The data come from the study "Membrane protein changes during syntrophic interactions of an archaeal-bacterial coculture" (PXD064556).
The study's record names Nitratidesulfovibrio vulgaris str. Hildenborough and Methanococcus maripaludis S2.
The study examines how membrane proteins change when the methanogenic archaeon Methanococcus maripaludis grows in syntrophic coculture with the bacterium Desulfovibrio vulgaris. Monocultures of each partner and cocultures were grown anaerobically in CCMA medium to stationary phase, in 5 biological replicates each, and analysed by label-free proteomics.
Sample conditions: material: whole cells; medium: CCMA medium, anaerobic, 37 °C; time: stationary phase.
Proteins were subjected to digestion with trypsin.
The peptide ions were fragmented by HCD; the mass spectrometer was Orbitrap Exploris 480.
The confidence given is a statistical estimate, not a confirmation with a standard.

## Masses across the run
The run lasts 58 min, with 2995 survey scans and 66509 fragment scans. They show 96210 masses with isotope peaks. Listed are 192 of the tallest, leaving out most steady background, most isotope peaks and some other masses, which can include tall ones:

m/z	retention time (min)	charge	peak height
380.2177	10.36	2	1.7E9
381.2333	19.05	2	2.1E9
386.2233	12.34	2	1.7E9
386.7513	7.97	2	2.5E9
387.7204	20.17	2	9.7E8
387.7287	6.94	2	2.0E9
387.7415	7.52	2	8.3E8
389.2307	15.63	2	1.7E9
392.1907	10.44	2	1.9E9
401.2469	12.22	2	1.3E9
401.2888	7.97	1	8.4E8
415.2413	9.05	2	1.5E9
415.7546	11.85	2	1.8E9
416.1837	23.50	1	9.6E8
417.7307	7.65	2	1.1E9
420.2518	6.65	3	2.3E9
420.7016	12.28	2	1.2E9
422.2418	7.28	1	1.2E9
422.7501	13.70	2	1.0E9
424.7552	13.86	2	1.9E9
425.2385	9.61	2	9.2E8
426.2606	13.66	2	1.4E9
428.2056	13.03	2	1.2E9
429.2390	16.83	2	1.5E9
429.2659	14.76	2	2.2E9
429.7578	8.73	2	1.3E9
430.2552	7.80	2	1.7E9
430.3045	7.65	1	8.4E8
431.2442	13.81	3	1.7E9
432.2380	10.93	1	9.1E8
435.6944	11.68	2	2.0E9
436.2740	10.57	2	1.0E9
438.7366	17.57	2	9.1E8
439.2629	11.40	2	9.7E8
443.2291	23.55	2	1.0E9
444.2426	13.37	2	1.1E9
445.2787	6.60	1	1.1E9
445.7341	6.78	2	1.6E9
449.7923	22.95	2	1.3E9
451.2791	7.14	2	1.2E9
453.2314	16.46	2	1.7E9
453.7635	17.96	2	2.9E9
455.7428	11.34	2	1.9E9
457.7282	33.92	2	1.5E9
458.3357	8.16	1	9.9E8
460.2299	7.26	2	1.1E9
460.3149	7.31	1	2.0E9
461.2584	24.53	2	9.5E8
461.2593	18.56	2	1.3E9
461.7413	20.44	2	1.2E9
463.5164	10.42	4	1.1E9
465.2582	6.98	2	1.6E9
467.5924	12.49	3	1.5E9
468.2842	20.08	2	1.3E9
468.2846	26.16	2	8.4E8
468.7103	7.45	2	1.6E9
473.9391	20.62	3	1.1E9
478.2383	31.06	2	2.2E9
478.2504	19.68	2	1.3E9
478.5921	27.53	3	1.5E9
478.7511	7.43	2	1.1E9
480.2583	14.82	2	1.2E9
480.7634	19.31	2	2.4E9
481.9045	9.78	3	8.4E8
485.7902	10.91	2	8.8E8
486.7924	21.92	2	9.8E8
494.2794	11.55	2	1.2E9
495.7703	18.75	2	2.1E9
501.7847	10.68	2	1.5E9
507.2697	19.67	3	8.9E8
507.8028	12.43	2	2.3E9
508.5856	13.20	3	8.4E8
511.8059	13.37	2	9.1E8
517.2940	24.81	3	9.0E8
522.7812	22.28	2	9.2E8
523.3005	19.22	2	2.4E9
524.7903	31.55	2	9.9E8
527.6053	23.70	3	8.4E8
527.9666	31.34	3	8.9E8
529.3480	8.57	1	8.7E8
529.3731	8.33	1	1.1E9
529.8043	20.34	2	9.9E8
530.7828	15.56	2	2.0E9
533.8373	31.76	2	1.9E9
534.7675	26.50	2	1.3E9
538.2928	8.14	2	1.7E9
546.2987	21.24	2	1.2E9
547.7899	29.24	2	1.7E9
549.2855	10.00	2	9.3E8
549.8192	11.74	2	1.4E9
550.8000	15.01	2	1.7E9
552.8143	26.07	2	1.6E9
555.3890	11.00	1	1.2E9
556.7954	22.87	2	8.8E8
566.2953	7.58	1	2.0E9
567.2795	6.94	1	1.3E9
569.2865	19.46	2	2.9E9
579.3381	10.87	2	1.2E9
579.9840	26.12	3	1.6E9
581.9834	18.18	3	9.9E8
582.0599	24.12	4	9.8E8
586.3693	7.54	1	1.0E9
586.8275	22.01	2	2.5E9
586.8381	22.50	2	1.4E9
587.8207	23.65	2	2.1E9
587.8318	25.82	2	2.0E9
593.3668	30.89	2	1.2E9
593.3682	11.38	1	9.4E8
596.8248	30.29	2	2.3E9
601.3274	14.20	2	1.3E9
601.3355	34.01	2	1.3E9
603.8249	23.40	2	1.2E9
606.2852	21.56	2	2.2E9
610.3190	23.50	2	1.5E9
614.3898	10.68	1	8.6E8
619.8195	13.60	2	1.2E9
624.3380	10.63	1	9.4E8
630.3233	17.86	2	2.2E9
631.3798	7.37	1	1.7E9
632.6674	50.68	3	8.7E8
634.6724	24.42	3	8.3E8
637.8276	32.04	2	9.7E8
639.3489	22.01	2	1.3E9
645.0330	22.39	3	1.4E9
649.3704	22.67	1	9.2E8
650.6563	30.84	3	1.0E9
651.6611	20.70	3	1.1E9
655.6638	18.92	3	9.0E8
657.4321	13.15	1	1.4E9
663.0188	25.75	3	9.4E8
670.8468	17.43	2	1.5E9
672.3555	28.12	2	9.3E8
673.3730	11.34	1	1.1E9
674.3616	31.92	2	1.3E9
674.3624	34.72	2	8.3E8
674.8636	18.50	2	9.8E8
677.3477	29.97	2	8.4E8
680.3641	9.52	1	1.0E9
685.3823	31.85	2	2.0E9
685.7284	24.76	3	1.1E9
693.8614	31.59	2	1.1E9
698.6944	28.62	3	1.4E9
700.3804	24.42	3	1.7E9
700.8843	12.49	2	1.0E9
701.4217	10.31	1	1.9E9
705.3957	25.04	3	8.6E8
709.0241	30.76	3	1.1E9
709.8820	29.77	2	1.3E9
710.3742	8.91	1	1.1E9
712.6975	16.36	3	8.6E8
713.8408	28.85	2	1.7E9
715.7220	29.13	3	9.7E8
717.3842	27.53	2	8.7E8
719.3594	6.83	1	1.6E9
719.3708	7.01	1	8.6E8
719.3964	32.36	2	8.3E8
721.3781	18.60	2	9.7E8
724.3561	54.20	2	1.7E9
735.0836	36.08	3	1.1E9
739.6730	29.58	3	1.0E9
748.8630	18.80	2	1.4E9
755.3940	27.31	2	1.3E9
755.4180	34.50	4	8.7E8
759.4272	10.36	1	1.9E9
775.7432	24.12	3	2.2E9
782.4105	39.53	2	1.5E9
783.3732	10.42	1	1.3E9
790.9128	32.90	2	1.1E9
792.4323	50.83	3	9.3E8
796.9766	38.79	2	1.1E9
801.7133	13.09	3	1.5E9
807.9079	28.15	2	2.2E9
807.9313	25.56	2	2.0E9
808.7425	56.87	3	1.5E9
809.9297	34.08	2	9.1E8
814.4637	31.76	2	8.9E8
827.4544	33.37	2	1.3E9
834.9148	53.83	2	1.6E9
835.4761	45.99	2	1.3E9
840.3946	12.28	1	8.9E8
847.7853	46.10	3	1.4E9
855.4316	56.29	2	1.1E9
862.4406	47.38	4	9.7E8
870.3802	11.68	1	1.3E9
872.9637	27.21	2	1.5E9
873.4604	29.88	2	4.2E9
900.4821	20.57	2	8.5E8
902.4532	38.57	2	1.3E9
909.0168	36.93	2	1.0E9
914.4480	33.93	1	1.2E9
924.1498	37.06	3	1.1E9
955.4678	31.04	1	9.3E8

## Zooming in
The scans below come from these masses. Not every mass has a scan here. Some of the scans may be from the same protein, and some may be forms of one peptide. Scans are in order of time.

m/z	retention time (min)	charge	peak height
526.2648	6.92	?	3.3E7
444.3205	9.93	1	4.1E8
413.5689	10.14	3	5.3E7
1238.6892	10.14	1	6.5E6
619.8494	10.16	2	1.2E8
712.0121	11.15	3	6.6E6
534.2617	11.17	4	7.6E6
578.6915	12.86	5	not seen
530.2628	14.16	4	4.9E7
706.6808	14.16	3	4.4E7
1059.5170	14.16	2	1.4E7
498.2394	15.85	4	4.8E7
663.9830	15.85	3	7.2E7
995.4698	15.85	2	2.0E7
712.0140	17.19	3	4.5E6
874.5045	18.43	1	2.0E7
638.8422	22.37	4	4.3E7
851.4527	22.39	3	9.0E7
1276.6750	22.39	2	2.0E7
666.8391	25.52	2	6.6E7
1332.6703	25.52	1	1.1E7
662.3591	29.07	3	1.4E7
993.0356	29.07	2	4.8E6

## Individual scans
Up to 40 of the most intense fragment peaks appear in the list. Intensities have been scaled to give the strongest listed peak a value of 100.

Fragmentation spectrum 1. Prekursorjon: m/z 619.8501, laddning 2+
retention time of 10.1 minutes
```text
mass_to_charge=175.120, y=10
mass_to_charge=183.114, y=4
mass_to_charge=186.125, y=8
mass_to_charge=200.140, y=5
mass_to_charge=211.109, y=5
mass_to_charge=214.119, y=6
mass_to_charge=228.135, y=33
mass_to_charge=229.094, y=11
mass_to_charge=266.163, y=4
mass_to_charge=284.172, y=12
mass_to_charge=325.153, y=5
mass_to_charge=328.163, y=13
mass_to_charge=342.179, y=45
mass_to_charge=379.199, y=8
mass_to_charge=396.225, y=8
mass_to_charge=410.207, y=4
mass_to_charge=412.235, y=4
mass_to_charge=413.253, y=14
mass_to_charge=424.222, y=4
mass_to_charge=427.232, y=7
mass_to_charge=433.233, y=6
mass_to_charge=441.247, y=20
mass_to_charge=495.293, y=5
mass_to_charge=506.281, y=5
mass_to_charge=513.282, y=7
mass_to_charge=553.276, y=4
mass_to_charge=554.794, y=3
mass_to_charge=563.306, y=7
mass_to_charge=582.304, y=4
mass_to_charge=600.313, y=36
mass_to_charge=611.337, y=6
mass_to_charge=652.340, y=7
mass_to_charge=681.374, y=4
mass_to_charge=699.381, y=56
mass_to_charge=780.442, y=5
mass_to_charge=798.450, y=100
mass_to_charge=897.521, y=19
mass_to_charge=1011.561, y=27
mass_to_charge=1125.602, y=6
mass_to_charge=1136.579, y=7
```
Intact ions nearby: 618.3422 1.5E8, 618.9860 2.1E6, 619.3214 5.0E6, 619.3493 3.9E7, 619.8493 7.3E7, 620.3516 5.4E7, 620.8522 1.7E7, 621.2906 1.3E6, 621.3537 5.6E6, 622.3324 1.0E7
Best match: INNVVVSTQHK (prob. 99%)
Fragment assignments: y2+ (284.172), y3+ (412.235), y4+ (513.282), y5+ (600.313), y6+ (699.381), y7+ (798.450), y8+ (897.521), y9+ (1011.561), y9++ (506.281), y10+ (1125.602), y10++ (563.306), b2+ (228.135), b3+ (342.179), b4+ (441.247), y2-H2O+ (266.163), y5-H2O+ (582.304), y6-H2O+ (681.374), y7-H2O+ (780.442), y10-NH3++ (554.794), b2-NH3+ (211.109), b3-NH3+ (325.153), b4-NH3+ (424.222), a2+ (200.140), a4+ (413.253), prec-NH3++ (611.337), internal-NV-CO (186.125), internal-NV (214.119), internal-NN (229.094), internal-NNV (328.163), internal-NNVV (427.232)

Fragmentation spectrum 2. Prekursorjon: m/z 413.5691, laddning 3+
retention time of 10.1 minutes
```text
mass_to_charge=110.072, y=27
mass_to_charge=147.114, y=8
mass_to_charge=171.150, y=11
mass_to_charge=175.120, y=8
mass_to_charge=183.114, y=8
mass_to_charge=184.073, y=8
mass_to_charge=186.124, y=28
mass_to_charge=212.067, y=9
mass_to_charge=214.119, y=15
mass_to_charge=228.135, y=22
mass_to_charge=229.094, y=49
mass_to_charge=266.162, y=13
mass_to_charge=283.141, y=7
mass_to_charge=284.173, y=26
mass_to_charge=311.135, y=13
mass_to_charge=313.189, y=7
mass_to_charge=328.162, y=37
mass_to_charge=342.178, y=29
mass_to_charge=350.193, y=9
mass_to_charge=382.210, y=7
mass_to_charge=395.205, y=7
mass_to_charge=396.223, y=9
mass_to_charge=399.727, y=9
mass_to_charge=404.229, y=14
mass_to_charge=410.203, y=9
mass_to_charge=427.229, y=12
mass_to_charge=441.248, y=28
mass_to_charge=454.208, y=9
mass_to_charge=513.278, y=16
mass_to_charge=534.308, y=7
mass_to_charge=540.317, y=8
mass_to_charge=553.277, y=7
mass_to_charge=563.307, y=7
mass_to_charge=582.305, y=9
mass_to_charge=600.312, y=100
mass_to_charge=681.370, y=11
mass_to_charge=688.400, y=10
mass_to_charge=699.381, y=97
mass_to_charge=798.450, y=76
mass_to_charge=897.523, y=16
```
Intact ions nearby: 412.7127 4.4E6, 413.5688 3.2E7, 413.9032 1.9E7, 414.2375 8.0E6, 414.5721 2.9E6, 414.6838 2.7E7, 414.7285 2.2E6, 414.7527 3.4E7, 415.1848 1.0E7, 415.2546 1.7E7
The same neutral mass as scan 1, in a different charge state and at about the same time. The peaks in common include that scan's b4+, y2+, y4+, y5+, y6+, y7+, y8+ and y10++.
Best match: INNVVVSTQHK (prob. 99%)
Fragment assignments: y1+ (147.114), y2+ (284.173), y4+ (513.278), y5+ (600.312), y6+ (699.381), y6++ (350.193), y7+ (798.450), y7++ (399.727), y8+ (897.523), y10++ (563.307), b2+ (228.135), b3+ (342.178), b4+ (441.248), b5+ (540.317), y2-H2O+ (266.162), y3-NH3+ (395.205), y5-H2O+ (582.305), y6-H2O+ (681.370), internal-NV-CO (186.124), internal-NV (214.119), internal-NN (229.094), internal-NVV (313.189), internal-NNV (328.162), internal-NNVV (427.229), internal-STQH (454.208), Imm-H (110.072)

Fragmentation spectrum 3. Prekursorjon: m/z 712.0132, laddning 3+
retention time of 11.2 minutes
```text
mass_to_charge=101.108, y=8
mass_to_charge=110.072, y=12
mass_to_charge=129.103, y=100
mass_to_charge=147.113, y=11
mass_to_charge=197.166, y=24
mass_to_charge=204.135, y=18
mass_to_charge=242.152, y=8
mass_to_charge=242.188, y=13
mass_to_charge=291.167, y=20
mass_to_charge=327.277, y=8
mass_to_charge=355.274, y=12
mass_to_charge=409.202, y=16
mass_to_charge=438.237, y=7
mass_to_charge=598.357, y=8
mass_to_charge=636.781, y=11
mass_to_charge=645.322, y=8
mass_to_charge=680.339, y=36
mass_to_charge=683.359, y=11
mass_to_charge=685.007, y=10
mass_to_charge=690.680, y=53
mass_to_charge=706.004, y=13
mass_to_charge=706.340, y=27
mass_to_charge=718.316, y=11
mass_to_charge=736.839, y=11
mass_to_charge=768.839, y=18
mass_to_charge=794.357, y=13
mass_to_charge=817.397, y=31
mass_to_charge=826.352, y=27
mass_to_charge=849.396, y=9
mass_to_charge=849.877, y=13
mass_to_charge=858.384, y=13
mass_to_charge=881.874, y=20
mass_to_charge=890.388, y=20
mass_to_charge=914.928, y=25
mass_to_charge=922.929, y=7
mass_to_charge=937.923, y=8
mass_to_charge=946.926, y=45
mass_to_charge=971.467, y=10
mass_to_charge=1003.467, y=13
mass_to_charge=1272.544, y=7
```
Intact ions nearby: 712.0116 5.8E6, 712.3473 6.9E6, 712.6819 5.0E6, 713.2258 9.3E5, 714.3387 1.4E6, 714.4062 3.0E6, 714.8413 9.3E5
Best match: KIIQDTYGGM[+15.9949]GHHGGGAFSGK (prob. 99%)
Fragment assignments: y1+ (147.113), y2+ (204.135), y3+ (291.167), y4+ (438.237), y8+ (680.339), y9+ (817.397), y9++ (409.202), y14++ (636.781), y15++ (718.316), y16++ (768.839), y17++ (826.352), y18++ (890.388), y19++ (946.926), y20++ (1003.467), b2+ (242.188), b3+ (355.274), b5+ (598.357), y1-H2O+ (129.103), y16-CH4SO++ (736.839), y17-CH4SO++ (794.357), y18-CH4SO++ (858.384), y18-NH3++ (881.874), y19-CH4SO++ (914.928), y19-H2O++ (937.923), y20-CH4SO++ (971.467), a1+ (101.108), a3+ (327.277), prec-CH4SO+++ (690.680), prec-H2O+++ (706.004), prec-NH3+++ (706.340), internal-IQ (242.152), Imm-H (110.072)

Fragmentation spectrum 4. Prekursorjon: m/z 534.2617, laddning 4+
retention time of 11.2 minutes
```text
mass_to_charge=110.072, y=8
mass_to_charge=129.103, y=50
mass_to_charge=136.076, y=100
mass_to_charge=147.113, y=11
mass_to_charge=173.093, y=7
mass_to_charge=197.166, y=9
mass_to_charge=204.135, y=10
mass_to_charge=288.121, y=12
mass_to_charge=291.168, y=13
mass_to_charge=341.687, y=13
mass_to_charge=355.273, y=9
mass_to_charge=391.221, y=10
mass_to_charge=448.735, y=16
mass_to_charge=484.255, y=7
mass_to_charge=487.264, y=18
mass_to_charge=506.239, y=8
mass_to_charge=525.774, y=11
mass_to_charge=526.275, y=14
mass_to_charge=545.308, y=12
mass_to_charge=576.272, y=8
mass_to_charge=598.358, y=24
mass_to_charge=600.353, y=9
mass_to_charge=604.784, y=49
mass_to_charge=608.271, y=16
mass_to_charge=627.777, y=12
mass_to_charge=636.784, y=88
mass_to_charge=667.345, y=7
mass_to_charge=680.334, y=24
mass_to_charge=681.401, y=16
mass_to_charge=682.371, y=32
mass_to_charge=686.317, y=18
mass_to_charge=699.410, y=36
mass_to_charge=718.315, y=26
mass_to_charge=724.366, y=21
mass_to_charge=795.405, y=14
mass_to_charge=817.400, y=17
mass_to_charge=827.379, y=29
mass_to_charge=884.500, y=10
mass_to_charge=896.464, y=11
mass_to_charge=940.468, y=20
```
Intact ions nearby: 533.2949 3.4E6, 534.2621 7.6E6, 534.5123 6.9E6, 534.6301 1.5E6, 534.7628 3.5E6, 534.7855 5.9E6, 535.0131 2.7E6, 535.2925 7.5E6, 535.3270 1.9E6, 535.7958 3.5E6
Same neutral mass as scan 3, in a different charge state and at about the same time. Recurring here: that scan's b5+, y1+, y2+, y3+, y8+, y9+, y14++ and y15++.
Best match: KIIQDTYGGM[+15.9949]GHHGGGAFSGK (prob. 99%)
Fragment assignments: y1+ (147.113), y2+ (204.135), y3+ (291.168), y8+ (680.334), y9+ (817.400), y11++ (506.239), y13++ (608.271), y14++ (636.784), y15++ (718.315), b3+ (355.273), b5+ (598.358), b6+ (699.410), y1-H2O+ (129.103), y13-CH4SO++ (576.272), y14-CH4SO++ (604.784), y14-H2O++ (627.777), y15-CH4SO++ (686.317), b6-H2O+ (681.401), Imm-H (110.072), Imm-Y (136.076)

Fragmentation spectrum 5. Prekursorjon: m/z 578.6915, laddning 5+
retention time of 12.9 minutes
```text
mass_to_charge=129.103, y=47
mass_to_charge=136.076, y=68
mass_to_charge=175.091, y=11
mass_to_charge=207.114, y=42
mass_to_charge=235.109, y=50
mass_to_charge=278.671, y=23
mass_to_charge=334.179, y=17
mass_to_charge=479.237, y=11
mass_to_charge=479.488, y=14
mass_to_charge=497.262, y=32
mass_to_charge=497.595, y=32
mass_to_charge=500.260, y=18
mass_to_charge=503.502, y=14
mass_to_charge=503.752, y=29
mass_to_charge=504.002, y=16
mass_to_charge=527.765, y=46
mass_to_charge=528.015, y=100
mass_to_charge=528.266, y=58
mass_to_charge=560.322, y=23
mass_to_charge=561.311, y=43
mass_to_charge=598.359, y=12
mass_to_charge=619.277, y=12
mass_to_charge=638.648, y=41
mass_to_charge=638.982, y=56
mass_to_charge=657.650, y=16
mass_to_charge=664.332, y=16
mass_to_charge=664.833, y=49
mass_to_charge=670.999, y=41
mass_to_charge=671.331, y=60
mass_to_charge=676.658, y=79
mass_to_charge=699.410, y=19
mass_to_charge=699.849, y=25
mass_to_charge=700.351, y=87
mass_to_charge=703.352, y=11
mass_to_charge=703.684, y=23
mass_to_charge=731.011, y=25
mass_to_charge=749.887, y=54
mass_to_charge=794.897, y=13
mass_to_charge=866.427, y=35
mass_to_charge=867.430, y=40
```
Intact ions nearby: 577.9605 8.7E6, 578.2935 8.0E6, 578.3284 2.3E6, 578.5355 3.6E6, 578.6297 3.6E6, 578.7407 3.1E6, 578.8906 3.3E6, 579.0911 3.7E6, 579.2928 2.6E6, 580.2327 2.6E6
Best match: KIIQDTYGGMGHHGGGAFSGKDASKVDR (prob. 90%)
Fragment assignments: y16++ (794.897), y19+++ (638.648), y20+++ (657.650), y21+++ (676.658), y22+++ (731.011), b5+ (598.359), b6+ (699.410), b26+++ (867.430), Imm-Y (136.076), y19+++ iso1 (638.982)

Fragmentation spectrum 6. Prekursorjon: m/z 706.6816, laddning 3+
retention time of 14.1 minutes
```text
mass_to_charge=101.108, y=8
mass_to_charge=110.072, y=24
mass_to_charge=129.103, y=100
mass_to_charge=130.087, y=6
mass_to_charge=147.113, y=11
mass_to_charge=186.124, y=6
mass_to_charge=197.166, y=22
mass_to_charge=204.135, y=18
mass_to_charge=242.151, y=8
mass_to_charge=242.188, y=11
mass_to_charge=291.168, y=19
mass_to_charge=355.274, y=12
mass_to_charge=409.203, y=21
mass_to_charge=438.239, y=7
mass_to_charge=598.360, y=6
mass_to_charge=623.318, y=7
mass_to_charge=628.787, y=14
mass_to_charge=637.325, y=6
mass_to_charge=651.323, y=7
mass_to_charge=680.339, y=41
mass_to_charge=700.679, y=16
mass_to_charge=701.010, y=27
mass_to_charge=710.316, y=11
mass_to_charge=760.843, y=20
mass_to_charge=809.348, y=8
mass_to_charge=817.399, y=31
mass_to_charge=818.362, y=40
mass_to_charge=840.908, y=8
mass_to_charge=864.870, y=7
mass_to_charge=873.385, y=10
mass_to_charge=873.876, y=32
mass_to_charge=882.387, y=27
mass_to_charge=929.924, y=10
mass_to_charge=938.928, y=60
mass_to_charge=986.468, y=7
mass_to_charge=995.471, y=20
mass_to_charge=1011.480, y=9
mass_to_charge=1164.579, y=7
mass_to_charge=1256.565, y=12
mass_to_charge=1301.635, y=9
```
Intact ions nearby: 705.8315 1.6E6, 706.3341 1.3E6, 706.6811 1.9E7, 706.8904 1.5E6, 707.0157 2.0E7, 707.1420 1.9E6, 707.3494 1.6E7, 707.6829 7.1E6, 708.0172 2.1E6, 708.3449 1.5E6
Against scan 4, the neutral mass is about 15.99 Da lighter. The peaks in common include that scan's b3+, b5+, y1+, y2+, y3+, y8+ and y9+. Moved by the same mass, divided by the ion's charge: scan 4's y14++ to 628.787, y15++ to 710.316.
Best match: KIIQDTYGGMGHHGGGAFSGK (prob. 99%)
Fragment assignments: y1+ (147.113), y2+ (204.135), y3+ (291.168), y4+ (438.239), y7+ (623.318), y8+ (680.339), y9+ (817.399), y9++ (409.203), y11+ (1011.480), y14+ (1256.565), y14++ (628.787), y15++ (710.316), y16++ (760.843), y17++ (818.362), y18++ (882.387), y19++ (938.928), y20++ (995.471), b2+ (242.188), b3+ (355.274), b5+ (598.360), b11+ (1164.579), b12+ (1301.635), b12++ (651.323), b17++ (840.908), b20++ (986.468), y1-H2O+ (129.103), y1-NH3+ (130.087), y2-H2O+ (186.124), y17-H2O++ (809.348), y18-H2O++ (873.385), y18-NH3++ (873.876), y19-H2O++ (929.924), a1+ (101.108), prec-H2O+++ (700.679), prec-NH3+++ (701.010), internal-IQ (242.151), Imm-H (110.072)

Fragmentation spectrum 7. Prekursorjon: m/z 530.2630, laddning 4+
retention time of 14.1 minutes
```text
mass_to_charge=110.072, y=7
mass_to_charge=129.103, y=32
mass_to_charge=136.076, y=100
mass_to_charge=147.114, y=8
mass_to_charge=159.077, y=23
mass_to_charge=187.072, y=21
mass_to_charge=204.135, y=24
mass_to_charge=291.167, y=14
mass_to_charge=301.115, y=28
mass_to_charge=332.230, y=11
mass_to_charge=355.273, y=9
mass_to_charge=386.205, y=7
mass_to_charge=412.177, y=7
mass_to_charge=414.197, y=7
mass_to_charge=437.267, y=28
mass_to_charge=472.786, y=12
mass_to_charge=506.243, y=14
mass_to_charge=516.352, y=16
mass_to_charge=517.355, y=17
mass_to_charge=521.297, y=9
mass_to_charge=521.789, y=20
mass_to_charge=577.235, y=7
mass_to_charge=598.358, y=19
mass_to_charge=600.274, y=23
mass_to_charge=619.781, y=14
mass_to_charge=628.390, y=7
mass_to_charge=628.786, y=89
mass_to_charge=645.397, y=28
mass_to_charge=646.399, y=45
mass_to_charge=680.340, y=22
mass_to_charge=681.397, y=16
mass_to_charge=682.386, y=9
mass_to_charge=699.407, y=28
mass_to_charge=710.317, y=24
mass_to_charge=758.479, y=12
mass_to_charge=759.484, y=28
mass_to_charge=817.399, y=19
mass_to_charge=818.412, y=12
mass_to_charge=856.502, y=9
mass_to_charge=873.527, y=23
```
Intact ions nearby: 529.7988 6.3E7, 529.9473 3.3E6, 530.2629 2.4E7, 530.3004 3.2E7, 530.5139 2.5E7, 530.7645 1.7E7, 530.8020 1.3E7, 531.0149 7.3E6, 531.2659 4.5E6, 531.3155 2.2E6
Same neutral mass as scan 6, at another charge and at about the same time. The peaks in common include scan 6's b5+, y1+, y2+, y3+, y8+, y9+, y14++ and y15++.
Best match: KIIQDTYGGMGHHGGGAFSGK (prob. 99%)
Fragment assignments: y1+ (147.114), y2+ (204.135), y3+ (291.167), y8+ (680.340), y9+ (817.399), y11++ (506.243), y13++ (600.274), y14++ (628.786), y15++ (710.317), b3+ (355.273), b5+ (598.358), b6+ (699.407), y1-H2O+ (129.103), y14-H2O++ (619.781), b6-H2O+ (681.397), b6-NH3+ (682.386), Imm-H (110.072), Imm-Y (136.076)
Further peaks fit a co-eluting peptide: DANLEALKGK (2+, m/z 529.80): b2+ (187.072), b3+ (301.115), y3+ (332.230), b4+ (414.197), y5+ (516.352), y6+ (645.397), y7+ (758.479)

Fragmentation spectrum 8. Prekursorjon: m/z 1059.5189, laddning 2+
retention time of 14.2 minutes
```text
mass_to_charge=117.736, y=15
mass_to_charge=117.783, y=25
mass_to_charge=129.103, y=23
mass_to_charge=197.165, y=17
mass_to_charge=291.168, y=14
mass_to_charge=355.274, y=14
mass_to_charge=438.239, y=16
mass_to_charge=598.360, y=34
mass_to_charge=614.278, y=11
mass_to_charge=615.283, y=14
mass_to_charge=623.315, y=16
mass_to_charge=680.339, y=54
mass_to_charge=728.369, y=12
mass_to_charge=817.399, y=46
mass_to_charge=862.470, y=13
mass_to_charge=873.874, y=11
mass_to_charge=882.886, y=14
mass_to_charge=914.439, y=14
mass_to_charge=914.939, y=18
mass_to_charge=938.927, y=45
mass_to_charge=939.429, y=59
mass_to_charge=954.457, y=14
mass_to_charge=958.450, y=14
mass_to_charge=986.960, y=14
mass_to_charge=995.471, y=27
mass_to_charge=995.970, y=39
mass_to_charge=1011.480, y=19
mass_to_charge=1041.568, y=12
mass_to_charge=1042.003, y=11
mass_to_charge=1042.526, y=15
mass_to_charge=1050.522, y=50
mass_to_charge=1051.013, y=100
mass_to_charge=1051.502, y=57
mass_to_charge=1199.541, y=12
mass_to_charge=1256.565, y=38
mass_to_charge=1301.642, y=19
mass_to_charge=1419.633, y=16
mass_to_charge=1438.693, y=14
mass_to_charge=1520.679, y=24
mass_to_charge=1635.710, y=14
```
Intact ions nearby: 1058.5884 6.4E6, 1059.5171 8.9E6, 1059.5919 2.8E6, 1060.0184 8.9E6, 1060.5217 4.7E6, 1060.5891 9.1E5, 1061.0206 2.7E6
The same neutral mass as scan 6, in a different charge state and at about the same time. Recurring here: scan 6's y4+, y7+, y8+, y9+, y11+, y14+, y19++ and y20++.
Best match: KIIQDTYGGMGHHGGGAFSGK (prob. 99%)
Fragment assignments: y3+ (291.168), y4+ (438.239), y7+ (623.315), y8+ (680.339), y9+ (817.399), y10+ (954.457), y11+ (1011.480), y13+ (1199.541), y14+ (1256.565), y15+ (1419.633), y16+ (1520.679), y17+ (1635.710), y19++ (938.927), y20++ (995.471), b3+ (355.274), b5+ (598.360), b7+ (862.470), b12+ (1301.642), b13+ (1438.693), b18++ (914.439), y1-H2O+ (129.103), y18-NH3++ (873.874), y20-NH3++ (986.960), prec-H2O++ (1050.522), prec-NH3++ (1051.013), b18++ iso1 (914.939), y19++ iso1 (939.429), y20++ iso1 (995.970)

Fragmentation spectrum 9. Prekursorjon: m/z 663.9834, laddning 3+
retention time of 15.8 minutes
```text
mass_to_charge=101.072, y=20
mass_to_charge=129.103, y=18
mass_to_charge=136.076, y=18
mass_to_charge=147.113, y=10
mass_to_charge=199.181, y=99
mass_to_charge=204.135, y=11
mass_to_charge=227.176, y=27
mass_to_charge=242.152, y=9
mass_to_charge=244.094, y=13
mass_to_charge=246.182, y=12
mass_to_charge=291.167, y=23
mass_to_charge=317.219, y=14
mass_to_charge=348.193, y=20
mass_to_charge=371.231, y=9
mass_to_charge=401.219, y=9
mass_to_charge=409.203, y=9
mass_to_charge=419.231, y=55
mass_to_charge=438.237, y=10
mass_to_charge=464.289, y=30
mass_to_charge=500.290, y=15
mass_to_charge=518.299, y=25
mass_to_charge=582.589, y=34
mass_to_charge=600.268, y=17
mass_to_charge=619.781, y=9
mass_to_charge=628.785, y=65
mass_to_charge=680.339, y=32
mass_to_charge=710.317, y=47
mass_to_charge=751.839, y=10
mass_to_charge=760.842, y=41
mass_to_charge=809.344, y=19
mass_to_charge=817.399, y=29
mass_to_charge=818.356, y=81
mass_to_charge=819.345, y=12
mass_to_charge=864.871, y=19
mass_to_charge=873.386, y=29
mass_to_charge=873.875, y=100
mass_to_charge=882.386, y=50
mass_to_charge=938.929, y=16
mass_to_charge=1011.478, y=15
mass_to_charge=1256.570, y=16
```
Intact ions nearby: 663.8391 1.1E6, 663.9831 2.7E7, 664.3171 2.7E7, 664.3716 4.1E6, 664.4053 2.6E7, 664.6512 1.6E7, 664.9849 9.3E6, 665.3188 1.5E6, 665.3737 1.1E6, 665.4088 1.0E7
Relative to scan 7, the neutral mass is about 128.09 Da lighter. The peaks in common include scan 7's y1+, y2+, y3+, y8+, y9+, y14++ and y15++. Moved by the same mass: that scan's b3+ to 227.176 (b2+ here).
Best match: IIQDTYGGMGHHGGGAFSGK (prob. 99%)
Fragment assignments: y1+ (147.113), y2+ (204.135), y3+ (291.167), y4+ (438.237), y8+ (680.339), y9+ (817.399), y9++ (409.203), y11+ (1011.478), y14+ (1256.570), y14++ (628.785), y15++ (710.317), y16++ (760.842), y17++ (818.356), y18++ (882.386), y19++ (938.929), b2+ (227.176), y1-H2O+ (129.103), y14-H2O++ (619.781), y16-H2O++ (751.839), y17-H2O++ (809.344), y18-H2O++ (873.386), y18-NH3++ (873.875), a2+ (199.181), internal-IQ (242.152), internal-QD (244.094), Imm-Q (101.072), Imm-Y (136.076)

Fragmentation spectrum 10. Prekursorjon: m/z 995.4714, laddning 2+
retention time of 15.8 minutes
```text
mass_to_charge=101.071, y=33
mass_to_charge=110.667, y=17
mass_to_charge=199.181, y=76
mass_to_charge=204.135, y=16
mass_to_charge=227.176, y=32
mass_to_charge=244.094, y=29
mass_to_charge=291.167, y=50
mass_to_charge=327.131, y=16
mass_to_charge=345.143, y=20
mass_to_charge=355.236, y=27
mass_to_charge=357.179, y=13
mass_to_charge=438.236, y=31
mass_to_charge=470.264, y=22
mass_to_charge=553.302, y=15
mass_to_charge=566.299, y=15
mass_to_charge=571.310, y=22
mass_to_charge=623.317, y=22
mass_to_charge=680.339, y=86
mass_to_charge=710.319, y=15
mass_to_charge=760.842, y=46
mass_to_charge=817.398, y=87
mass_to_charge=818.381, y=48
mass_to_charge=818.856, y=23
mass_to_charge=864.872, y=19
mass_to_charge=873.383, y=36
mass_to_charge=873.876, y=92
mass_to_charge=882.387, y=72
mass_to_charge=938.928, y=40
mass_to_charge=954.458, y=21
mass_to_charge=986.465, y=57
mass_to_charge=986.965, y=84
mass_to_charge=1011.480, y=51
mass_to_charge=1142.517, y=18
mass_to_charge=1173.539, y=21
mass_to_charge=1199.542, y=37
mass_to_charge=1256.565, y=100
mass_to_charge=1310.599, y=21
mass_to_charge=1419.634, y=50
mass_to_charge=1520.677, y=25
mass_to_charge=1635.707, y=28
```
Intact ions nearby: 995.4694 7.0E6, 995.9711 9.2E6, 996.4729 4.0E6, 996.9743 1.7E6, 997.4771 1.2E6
The same neutral mass as scan 9, at another charge and at about the same time. Shared peaks include scan 9's y8+, y9+, y11+, y14+, y15++, y16++, y18++ and y19++.
Best match: IIQDTYGGMGHHGGGAFSGK (prob. 99%)
Fragment assignments: y2+ (204.135), y3+ (291.167), y4+ (438.236), y6+ (566.299), y7+ (623.317), y8+ (680.339), y9+ (817.398), y10+ (954.458), y11+ (1011.480), y12+ (1142.517), y13+ (1199.542), y14+ (1256.565), y15+ (1419.634), y15++ (710.319), y16+ (1520.677), y16++ (760.842), y17+ (1635.707), y18++ (882.387), y19++ (938.928), b2+ (227.176), b3+ (355.236), b4+ (470.264), b5+ (571.310), b11+ (1173.539), b12+ (1310.599), y18-H2O++ (873.383), y18-NH3++ (873.876), b5-H2O+ (553.302), a2+ (199.181), prec-H2O++ (986.465), prec-NH3++ (986.965), internal-QD (244.094), internal-QDT-H2O (327.131), internal-QDT (345.143), internal-IQD (357.179), Imm-Q (101.071)

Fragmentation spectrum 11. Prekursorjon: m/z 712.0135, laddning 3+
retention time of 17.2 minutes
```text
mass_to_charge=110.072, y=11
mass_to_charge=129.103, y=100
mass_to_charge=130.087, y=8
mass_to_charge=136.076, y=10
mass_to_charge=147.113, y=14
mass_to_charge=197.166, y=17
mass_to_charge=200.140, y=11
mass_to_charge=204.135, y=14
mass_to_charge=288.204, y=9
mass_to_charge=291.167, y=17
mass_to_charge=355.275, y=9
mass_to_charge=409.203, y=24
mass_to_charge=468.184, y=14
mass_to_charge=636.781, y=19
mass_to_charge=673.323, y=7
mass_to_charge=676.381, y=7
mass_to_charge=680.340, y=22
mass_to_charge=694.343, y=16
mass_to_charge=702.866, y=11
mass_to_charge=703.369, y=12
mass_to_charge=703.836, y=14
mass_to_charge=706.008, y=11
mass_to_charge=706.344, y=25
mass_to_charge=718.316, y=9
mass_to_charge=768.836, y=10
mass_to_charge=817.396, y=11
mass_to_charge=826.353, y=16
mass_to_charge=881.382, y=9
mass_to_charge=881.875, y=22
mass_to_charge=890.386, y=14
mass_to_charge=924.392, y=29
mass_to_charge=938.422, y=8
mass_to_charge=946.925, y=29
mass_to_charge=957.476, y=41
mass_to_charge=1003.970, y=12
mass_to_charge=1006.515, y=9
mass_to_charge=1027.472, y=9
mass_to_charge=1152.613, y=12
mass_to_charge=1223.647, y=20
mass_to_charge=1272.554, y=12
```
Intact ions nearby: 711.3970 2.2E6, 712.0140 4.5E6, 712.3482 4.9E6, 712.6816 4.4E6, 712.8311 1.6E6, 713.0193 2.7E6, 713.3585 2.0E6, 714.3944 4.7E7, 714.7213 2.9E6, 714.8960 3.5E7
Same precursor as scan 3, but 6 min later. Recurring here: scan 3's y9+, y9++, y14++, y15++, y16++, y17++, y18++ and y19++.
Best match: KIIQDTYGGM[+15.9949]GHHGGGAFSGK (prob. 98%)
Fragment assignments: y1+ (147.113), y2+ (204.135), y3+ (291.167), y8+ (680.340), y9+ (817.396), y9++ (409.203), y14+ (1272.554), y14++ (636.781), y15++ (718.316), y16++ (768.836), y17++ (826.353), y18++ (890.386), y19++ (946.925), b3+ (355.275), y1-H2O+ (129.103), y1-NH3+ (130.087), y18-H2O++ (881.382), y18-NH3++ (881.875), y19-NH3++ (938.422), prec-H2O+++ (706.008), prec-NH3+++ (706.344), Imm-H (110.072), Imm-Y (136.076)

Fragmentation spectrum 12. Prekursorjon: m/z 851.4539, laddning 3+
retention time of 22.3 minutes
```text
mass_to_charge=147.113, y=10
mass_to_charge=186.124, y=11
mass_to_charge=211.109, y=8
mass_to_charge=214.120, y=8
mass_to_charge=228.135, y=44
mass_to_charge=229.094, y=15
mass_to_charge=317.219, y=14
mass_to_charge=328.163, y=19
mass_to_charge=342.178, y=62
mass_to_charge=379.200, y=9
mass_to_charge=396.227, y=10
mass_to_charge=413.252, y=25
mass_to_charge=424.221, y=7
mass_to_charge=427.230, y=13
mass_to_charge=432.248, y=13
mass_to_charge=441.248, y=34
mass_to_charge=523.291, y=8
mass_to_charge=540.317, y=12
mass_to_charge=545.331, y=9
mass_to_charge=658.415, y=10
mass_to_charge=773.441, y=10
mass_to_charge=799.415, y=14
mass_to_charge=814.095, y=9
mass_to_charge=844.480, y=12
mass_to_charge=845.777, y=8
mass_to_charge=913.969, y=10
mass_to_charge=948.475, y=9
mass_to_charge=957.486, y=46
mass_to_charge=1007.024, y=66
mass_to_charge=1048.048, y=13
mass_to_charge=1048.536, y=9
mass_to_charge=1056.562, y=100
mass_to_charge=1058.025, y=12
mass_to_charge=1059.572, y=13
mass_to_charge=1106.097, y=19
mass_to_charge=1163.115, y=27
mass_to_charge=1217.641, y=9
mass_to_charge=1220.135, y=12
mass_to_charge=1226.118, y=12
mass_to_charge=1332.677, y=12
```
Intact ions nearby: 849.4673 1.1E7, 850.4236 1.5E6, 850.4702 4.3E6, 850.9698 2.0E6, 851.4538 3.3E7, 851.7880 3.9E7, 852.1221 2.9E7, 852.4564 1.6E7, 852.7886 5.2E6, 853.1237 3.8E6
Relative to scan 1, the neutral mass is about 1313.65 Da heavier. The peaks in common include that scan's b2+, b3+ and b4+. Moved by the same mass, divided by the ion's charge: that scan's y9++ to 1163.115 (y22++ here), y10++ to 1220.135 (y23++ here).
Best match: INNVVVSTQHKDSASQADIIDAVK (prob. 99%)
Fragment assignments: y1+ (147.113), y3+ (317.219), y4+ (432.248), y5+ (545.331), y6+ (658.415), y7+ (773.441), y8+ (844.480), y10+ (1059.572), y12+ (1217.641), y13+ (1332.677), y15++ (799.415), y17++ (913.969), y18++ (957.486), y19++ (1007.024), y20++ (1056.562), y21++ (1106.097), y22++ (1163.115), y23++ (1220.135), b2+ (228.135), b3+ (342.178), b4+ (441.248), b5+ (540.317), y18-H2O++ (948.475), y20-NH3++ (1048.048), b2-NH3+ (211.109), b4-NH3+ (424.221), b5-NH3+ (523.291), a4+ (413.252), prec-NH3+++ (845.777), internal-NV-CO (186.124), internal-NV (214.120), internal-NN (229.094), internal-NNV (328.163), internal-NNVV (427.230)

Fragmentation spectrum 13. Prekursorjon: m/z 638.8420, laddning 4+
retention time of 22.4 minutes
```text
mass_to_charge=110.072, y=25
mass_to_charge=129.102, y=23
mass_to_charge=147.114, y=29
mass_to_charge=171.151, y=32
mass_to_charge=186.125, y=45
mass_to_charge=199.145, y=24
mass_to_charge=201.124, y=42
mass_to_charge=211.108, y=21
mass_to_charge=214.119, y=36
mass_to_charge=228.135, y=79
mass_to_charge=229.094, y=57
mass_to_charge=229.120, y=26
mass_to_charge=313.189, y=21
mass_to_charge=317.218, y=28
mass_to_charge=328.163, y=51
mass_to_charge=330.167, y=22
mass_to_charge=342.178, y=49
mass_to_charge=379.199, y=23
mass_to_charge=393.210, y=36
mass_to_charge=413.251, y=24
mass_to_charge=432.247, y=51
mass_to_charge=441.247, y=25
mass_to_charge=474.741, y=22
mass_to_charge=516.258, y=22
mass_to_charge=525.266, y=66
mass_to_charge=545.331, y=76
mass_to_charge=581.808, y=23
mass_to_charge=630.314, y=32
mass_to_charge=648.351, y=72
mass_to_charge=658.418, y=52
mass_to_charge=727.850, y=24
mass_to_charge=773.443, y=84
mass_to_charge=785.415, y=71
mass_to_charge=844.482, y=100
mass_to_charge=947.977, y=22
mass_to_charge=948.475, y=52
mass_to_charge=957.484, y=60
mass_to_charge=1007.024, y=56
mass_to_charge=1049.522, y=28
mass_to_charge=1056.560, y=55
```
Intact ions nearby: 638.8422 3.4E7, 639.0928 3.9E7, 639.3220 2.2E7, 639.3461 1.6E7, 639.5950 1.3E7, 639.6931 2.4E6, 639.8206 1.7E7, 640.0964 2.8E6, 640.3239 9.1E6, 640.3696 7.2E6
Same neutral mass as scan 12, in a different charge state and at about the same time. The peaks in common include scan 12's y4+, y5+, y6+, y7+, y8+, y18++, y19++ and y20++.
Best match: INNVVVSTQHKDSASQADIIDAVK (prob. 99%)
Fragment assignments: y1+ (147.114), y3+ (317.218), y4+ (432.247), y5+ (545.331), y6+ (658.418), y7+ (773.443), y8+ (844.482), y18++ (957.484), y19++ (1007.024), y20++ (1056.560), b2+ (228.135), b3+ (342.178), b4+ (441.247), b18++ (947.977), y1-H2O+ (129.102), y18-H2O++ (948.475), b2-NH3+ (211.108), a4+ (413.251), internal-VV-CO (171.151), internal-NV-CO (186.125), internal-VV (199.145), internal-NV (214.119), internal-NN (229.094), internal-NVV (313.189), internal-NNV (328.163), Imm-H (110.072)
Further peaks fit a co-eluting peptide: DITYHSLAMAR (2+, m/z 639.32): b2+ (229.120), b3+ (330.167), y6+ (648.351), y7+ (785.415), y9+ (1049.522)

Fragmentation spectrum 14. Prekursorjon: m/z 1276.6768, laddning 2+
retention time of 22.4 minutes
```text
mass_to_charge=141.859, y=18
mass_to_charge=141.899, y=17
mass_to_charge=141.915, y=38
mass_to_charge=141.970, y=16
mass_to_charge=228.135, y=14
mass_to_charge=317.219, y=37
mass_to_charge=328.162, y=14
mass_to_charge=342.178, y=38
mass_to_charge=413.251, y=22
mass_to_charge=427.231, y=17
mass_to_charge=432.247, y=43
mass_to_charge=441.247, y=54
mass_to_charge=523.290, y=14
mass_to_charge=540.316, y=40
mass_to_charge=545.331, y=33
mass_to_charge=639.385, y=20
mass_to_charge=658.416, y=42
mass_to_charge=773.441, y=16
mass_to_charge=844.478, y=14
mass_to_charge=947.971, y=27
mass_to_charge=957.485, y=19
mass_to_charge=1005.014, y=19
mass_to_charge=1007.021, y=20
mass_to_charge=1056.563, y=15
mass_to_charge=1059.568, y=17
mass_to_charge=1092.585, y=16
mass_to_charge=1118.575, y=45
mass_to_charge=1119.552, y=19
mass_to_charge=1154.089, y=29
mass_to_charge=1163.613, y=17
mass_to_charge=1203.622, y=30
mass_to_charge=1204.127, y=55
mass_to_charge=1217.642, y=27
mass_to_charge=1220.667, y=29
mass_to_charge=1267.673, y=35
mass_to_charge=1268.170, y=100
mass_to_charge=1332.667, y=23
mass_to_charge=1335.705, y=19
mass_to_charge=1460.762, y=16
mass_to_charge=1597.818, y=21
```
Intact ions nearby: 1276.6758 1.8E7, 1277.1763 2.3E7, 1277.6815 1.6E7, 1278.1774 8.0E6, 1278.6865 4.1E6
The same neutral mass as scan 13, at another charge and at about the same time. Recurring here: scan 13's y4+, y5+, y6+, y7+, y8+, y18++, y19++ and y20++.
Best match: INNVVVSTQHKDSASQADIIDAVK (prob. 99%)
Fragment assignments: y3+ (317.219), y4+ (432.247), y5+ (545.331), y6+ (658.416), y7+ (773.441), y8+ (844.478), y10+ (1059.568), y12+ (1217.642), y13+ (1332.667), y14+ (1460.762), y15+ (1597.818), y18++ (957.485), y19++ (1007.021), y20++ (1056.563), b2+ (228.135), b3+ (342.178), b4+ (441.247), b5+ (540.316), b6+ (639.385), b10+ (1092.585), b12+ (1335.705), b18++ (947.971), b21++ (1118.575), b22++ (1154.089), b23++ (1203.622), b5-NH3+ (523.290), a4+ (413.251), prec-H2O++ (1267.673), prec-NH3++ (1268.170), internal-NNV (328.162), internal-NNVV (427.231), b23++ iso1 (1204.127)

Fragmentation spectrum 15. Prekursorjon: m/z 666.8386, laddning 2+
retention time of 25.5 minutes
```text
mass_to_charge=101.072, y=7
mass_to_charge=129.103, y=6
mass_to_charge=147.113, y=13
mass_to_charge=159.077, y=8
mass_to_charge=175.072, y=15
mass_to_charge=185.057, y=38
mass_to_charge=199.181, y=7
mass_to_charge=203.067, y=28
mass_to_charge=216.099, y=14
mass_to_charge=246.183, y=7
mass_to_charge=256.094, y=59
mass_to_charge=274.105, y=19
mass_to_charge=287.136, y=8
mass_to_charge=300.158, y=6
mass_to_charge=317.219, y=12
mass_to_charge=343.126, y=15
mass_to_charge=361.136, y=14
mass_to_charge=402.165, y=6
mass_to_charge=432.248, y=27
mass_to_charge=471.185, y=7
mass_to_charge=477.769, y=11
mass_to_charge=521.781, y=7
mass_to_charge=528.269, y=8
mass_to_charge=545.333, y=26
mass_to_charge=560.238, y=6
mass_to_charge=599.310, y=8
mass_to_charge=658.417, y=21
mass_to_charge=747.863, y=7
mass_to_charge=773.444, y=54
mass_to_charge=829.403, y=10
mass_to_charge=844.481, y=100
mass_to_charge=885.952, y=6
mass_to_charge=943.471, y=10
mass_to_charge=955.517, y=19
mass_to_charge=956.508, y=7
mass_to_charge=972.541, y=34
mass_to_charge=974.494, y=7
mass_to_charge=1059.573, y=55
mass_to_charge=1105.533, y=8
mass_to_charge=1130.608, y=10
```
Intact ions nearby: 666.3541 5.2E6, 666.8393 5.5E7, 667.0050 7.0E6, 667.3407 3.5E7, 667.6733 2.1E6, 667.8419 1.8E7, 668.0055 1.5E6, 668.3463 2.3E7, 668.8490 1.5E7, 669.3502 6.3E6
Compared with scan 13, the neutral mass is about 1219.68 Da lighter. The peaks in common include that scan's y1+, y3+, y4+, y5+, y6+, y7+ and y8+.
Best match: DSASQADIIDAVK (prob. 99%)
Fragment assignments: y1+ (147.113), y2+ (246.183), y3+ (317.219), y4+ (432.248), y5+ (545.333), y6+ (658.417), y7+ (773.444), y8+ (844.481), y9+ (972.541), y10+ (1059.573), y11+ (1130.608), b2+ (203.067), b3+ (274.105), b4+ (361.136), b6+ (560.238), y1-H2O+ (129.103), y9-NH3+ (955.517), y9-H2O++ (477.769), y10-NH3++ (521.781), b2-H2O+ (185.057), b3-H2O+ (256.094), b4-H2O+ (343.126), b5-H2O+ (471.185), a2+ (175.072), internal-SA (159.077), internal-SQ (216.099), internal-ASQ (287.136), internal-ADI (300.158), internal-SQAD (402.165), Imm-Q (101.072)

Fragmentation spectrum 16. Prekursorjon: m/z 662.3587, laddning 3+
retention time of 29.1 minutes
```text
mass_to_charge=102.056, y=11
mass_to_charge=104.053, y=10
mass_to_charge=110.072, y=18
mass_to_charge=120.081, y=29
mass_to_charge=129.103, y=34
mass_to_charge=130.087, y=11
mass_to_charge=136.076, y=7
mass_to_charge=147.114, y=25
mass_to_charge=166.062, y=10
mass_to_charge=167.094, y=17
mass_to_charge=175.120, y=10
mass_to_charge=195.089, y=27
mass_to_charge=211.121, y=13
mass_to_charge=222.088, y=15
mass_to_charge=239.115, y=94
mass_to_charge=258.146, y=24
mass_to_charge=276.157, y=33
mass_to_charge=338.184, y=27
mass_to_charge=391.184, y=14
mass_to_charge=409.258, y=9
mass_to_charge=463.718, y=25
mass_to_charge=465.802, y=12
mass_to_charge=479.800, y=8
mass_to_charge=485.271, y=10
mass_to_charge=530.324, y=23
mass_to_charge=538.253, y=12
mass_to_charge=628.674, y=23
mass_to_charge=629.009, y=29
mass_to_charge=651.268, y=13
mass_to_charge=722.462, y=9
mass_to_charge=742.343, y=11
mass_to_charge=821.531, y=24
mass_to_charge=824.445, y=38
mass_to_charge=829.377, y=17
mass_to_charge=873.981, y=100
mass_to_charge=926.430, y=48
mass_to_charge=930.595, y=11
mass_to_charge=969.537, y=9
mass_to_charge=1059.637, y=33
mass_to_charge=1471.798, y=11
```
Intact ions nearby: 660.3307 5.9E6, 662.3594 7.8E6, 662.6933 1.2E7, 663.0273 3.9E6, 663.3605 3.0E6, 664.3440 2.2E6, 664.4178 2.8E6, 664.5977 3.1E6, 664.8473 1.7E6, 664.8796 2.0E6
Best match: THVIRPILEPSGFFDEK (prob. 99%)
Fragment assignments: y1+ (147.114), y2+ (276.157), y3+ (391.184), y4+ (538.253), y6+ (742.343), y7+ (829.377), y8+ (926.430), y8++ (463.718), y14++ (824.445), y15++ (873.981), y16+++ (628.674), b2+ (239.115), b3+ (338.184), b7++ (409.258), b8+ (930.595), b8++ (465.802), b9+ (1059.637), b9++ (530.324), y1-H2O+ (129.103), y1-NH3+ (130.087), y2-H2O+ (258.146), a2+ (211.121), Imm-E (102.056), Imm-H (110.072), Imm-F (120.081), y16+++ iso1 (629.009)

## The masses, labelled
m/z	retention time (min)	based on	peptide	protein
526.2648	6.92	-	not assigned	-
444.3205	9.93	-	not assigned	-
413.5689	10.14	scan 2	INNVVVSTQHK	metK
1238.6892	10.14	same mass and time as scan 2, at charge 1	INNVVVSTQHK	metK
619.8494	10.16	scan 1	INNVVVSTQHK	metK
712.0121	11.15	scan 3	KIIQDTYGGM[+15.9949]GHHGGGAFSGK	metK
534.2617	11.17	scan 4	KIIQDTYGGM[+15.9949]GHHGGGAFSGK	metK
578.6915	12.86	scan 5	KIIQDTYGGMGHHGGGAFSGKDASKVDR	metK
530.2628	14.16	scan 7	KIIQDTYGGMGHHGGGAFSGK	metK
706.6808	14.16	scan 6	KIIQDTYGGMGHHGGGAFSGK	metK
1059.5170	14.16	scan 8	KIIQDTYGGMGHHGGGAFSGK	metK
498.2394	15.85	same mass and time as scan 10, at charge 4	IIQDTYGGMGHHGGGAFSGK	metK
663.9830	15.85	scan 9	IIQDTYGGMGHHGGGAFSGK	metK
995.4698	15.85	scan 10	IIQDTYGGMGHHGGGAFSGK	metK
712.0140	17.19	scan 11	KIIQDTYGGM[+15.9949]GHHGGGAFSGK	metK
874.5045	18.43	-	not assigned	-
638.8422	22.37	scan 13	INNVVVSTQHKDSASQADIIDAVK	metK
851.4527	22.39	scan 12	INNVVVSTQHKDSASQADIIDAVK	metK
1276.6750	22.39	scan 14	INNVVVSTQHKDSASQADIIDAVK	metK
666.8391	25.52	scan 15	DSASQADIIDAVK	metK
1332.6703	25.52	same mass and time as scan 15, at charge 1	DSASQADIIDAVK	metK
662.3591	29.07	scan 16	THVIRPILEPSGFFDEK	metK
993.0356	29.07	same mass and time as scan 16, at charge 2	THVIRPILEPSGFFDEK	metK

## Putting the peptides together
- Scans 1, 2, 3, 4, 5, 6, 7, 8, 9, 10, 11, 12, 13, 14, 15 and 16: 7 peptides of S-adenosylmethionine synthase (metK, Q729A3, Nitratidesulfovibrio vulgaris). These scans cover residues 185-225 and 252-279 of its 391 residues.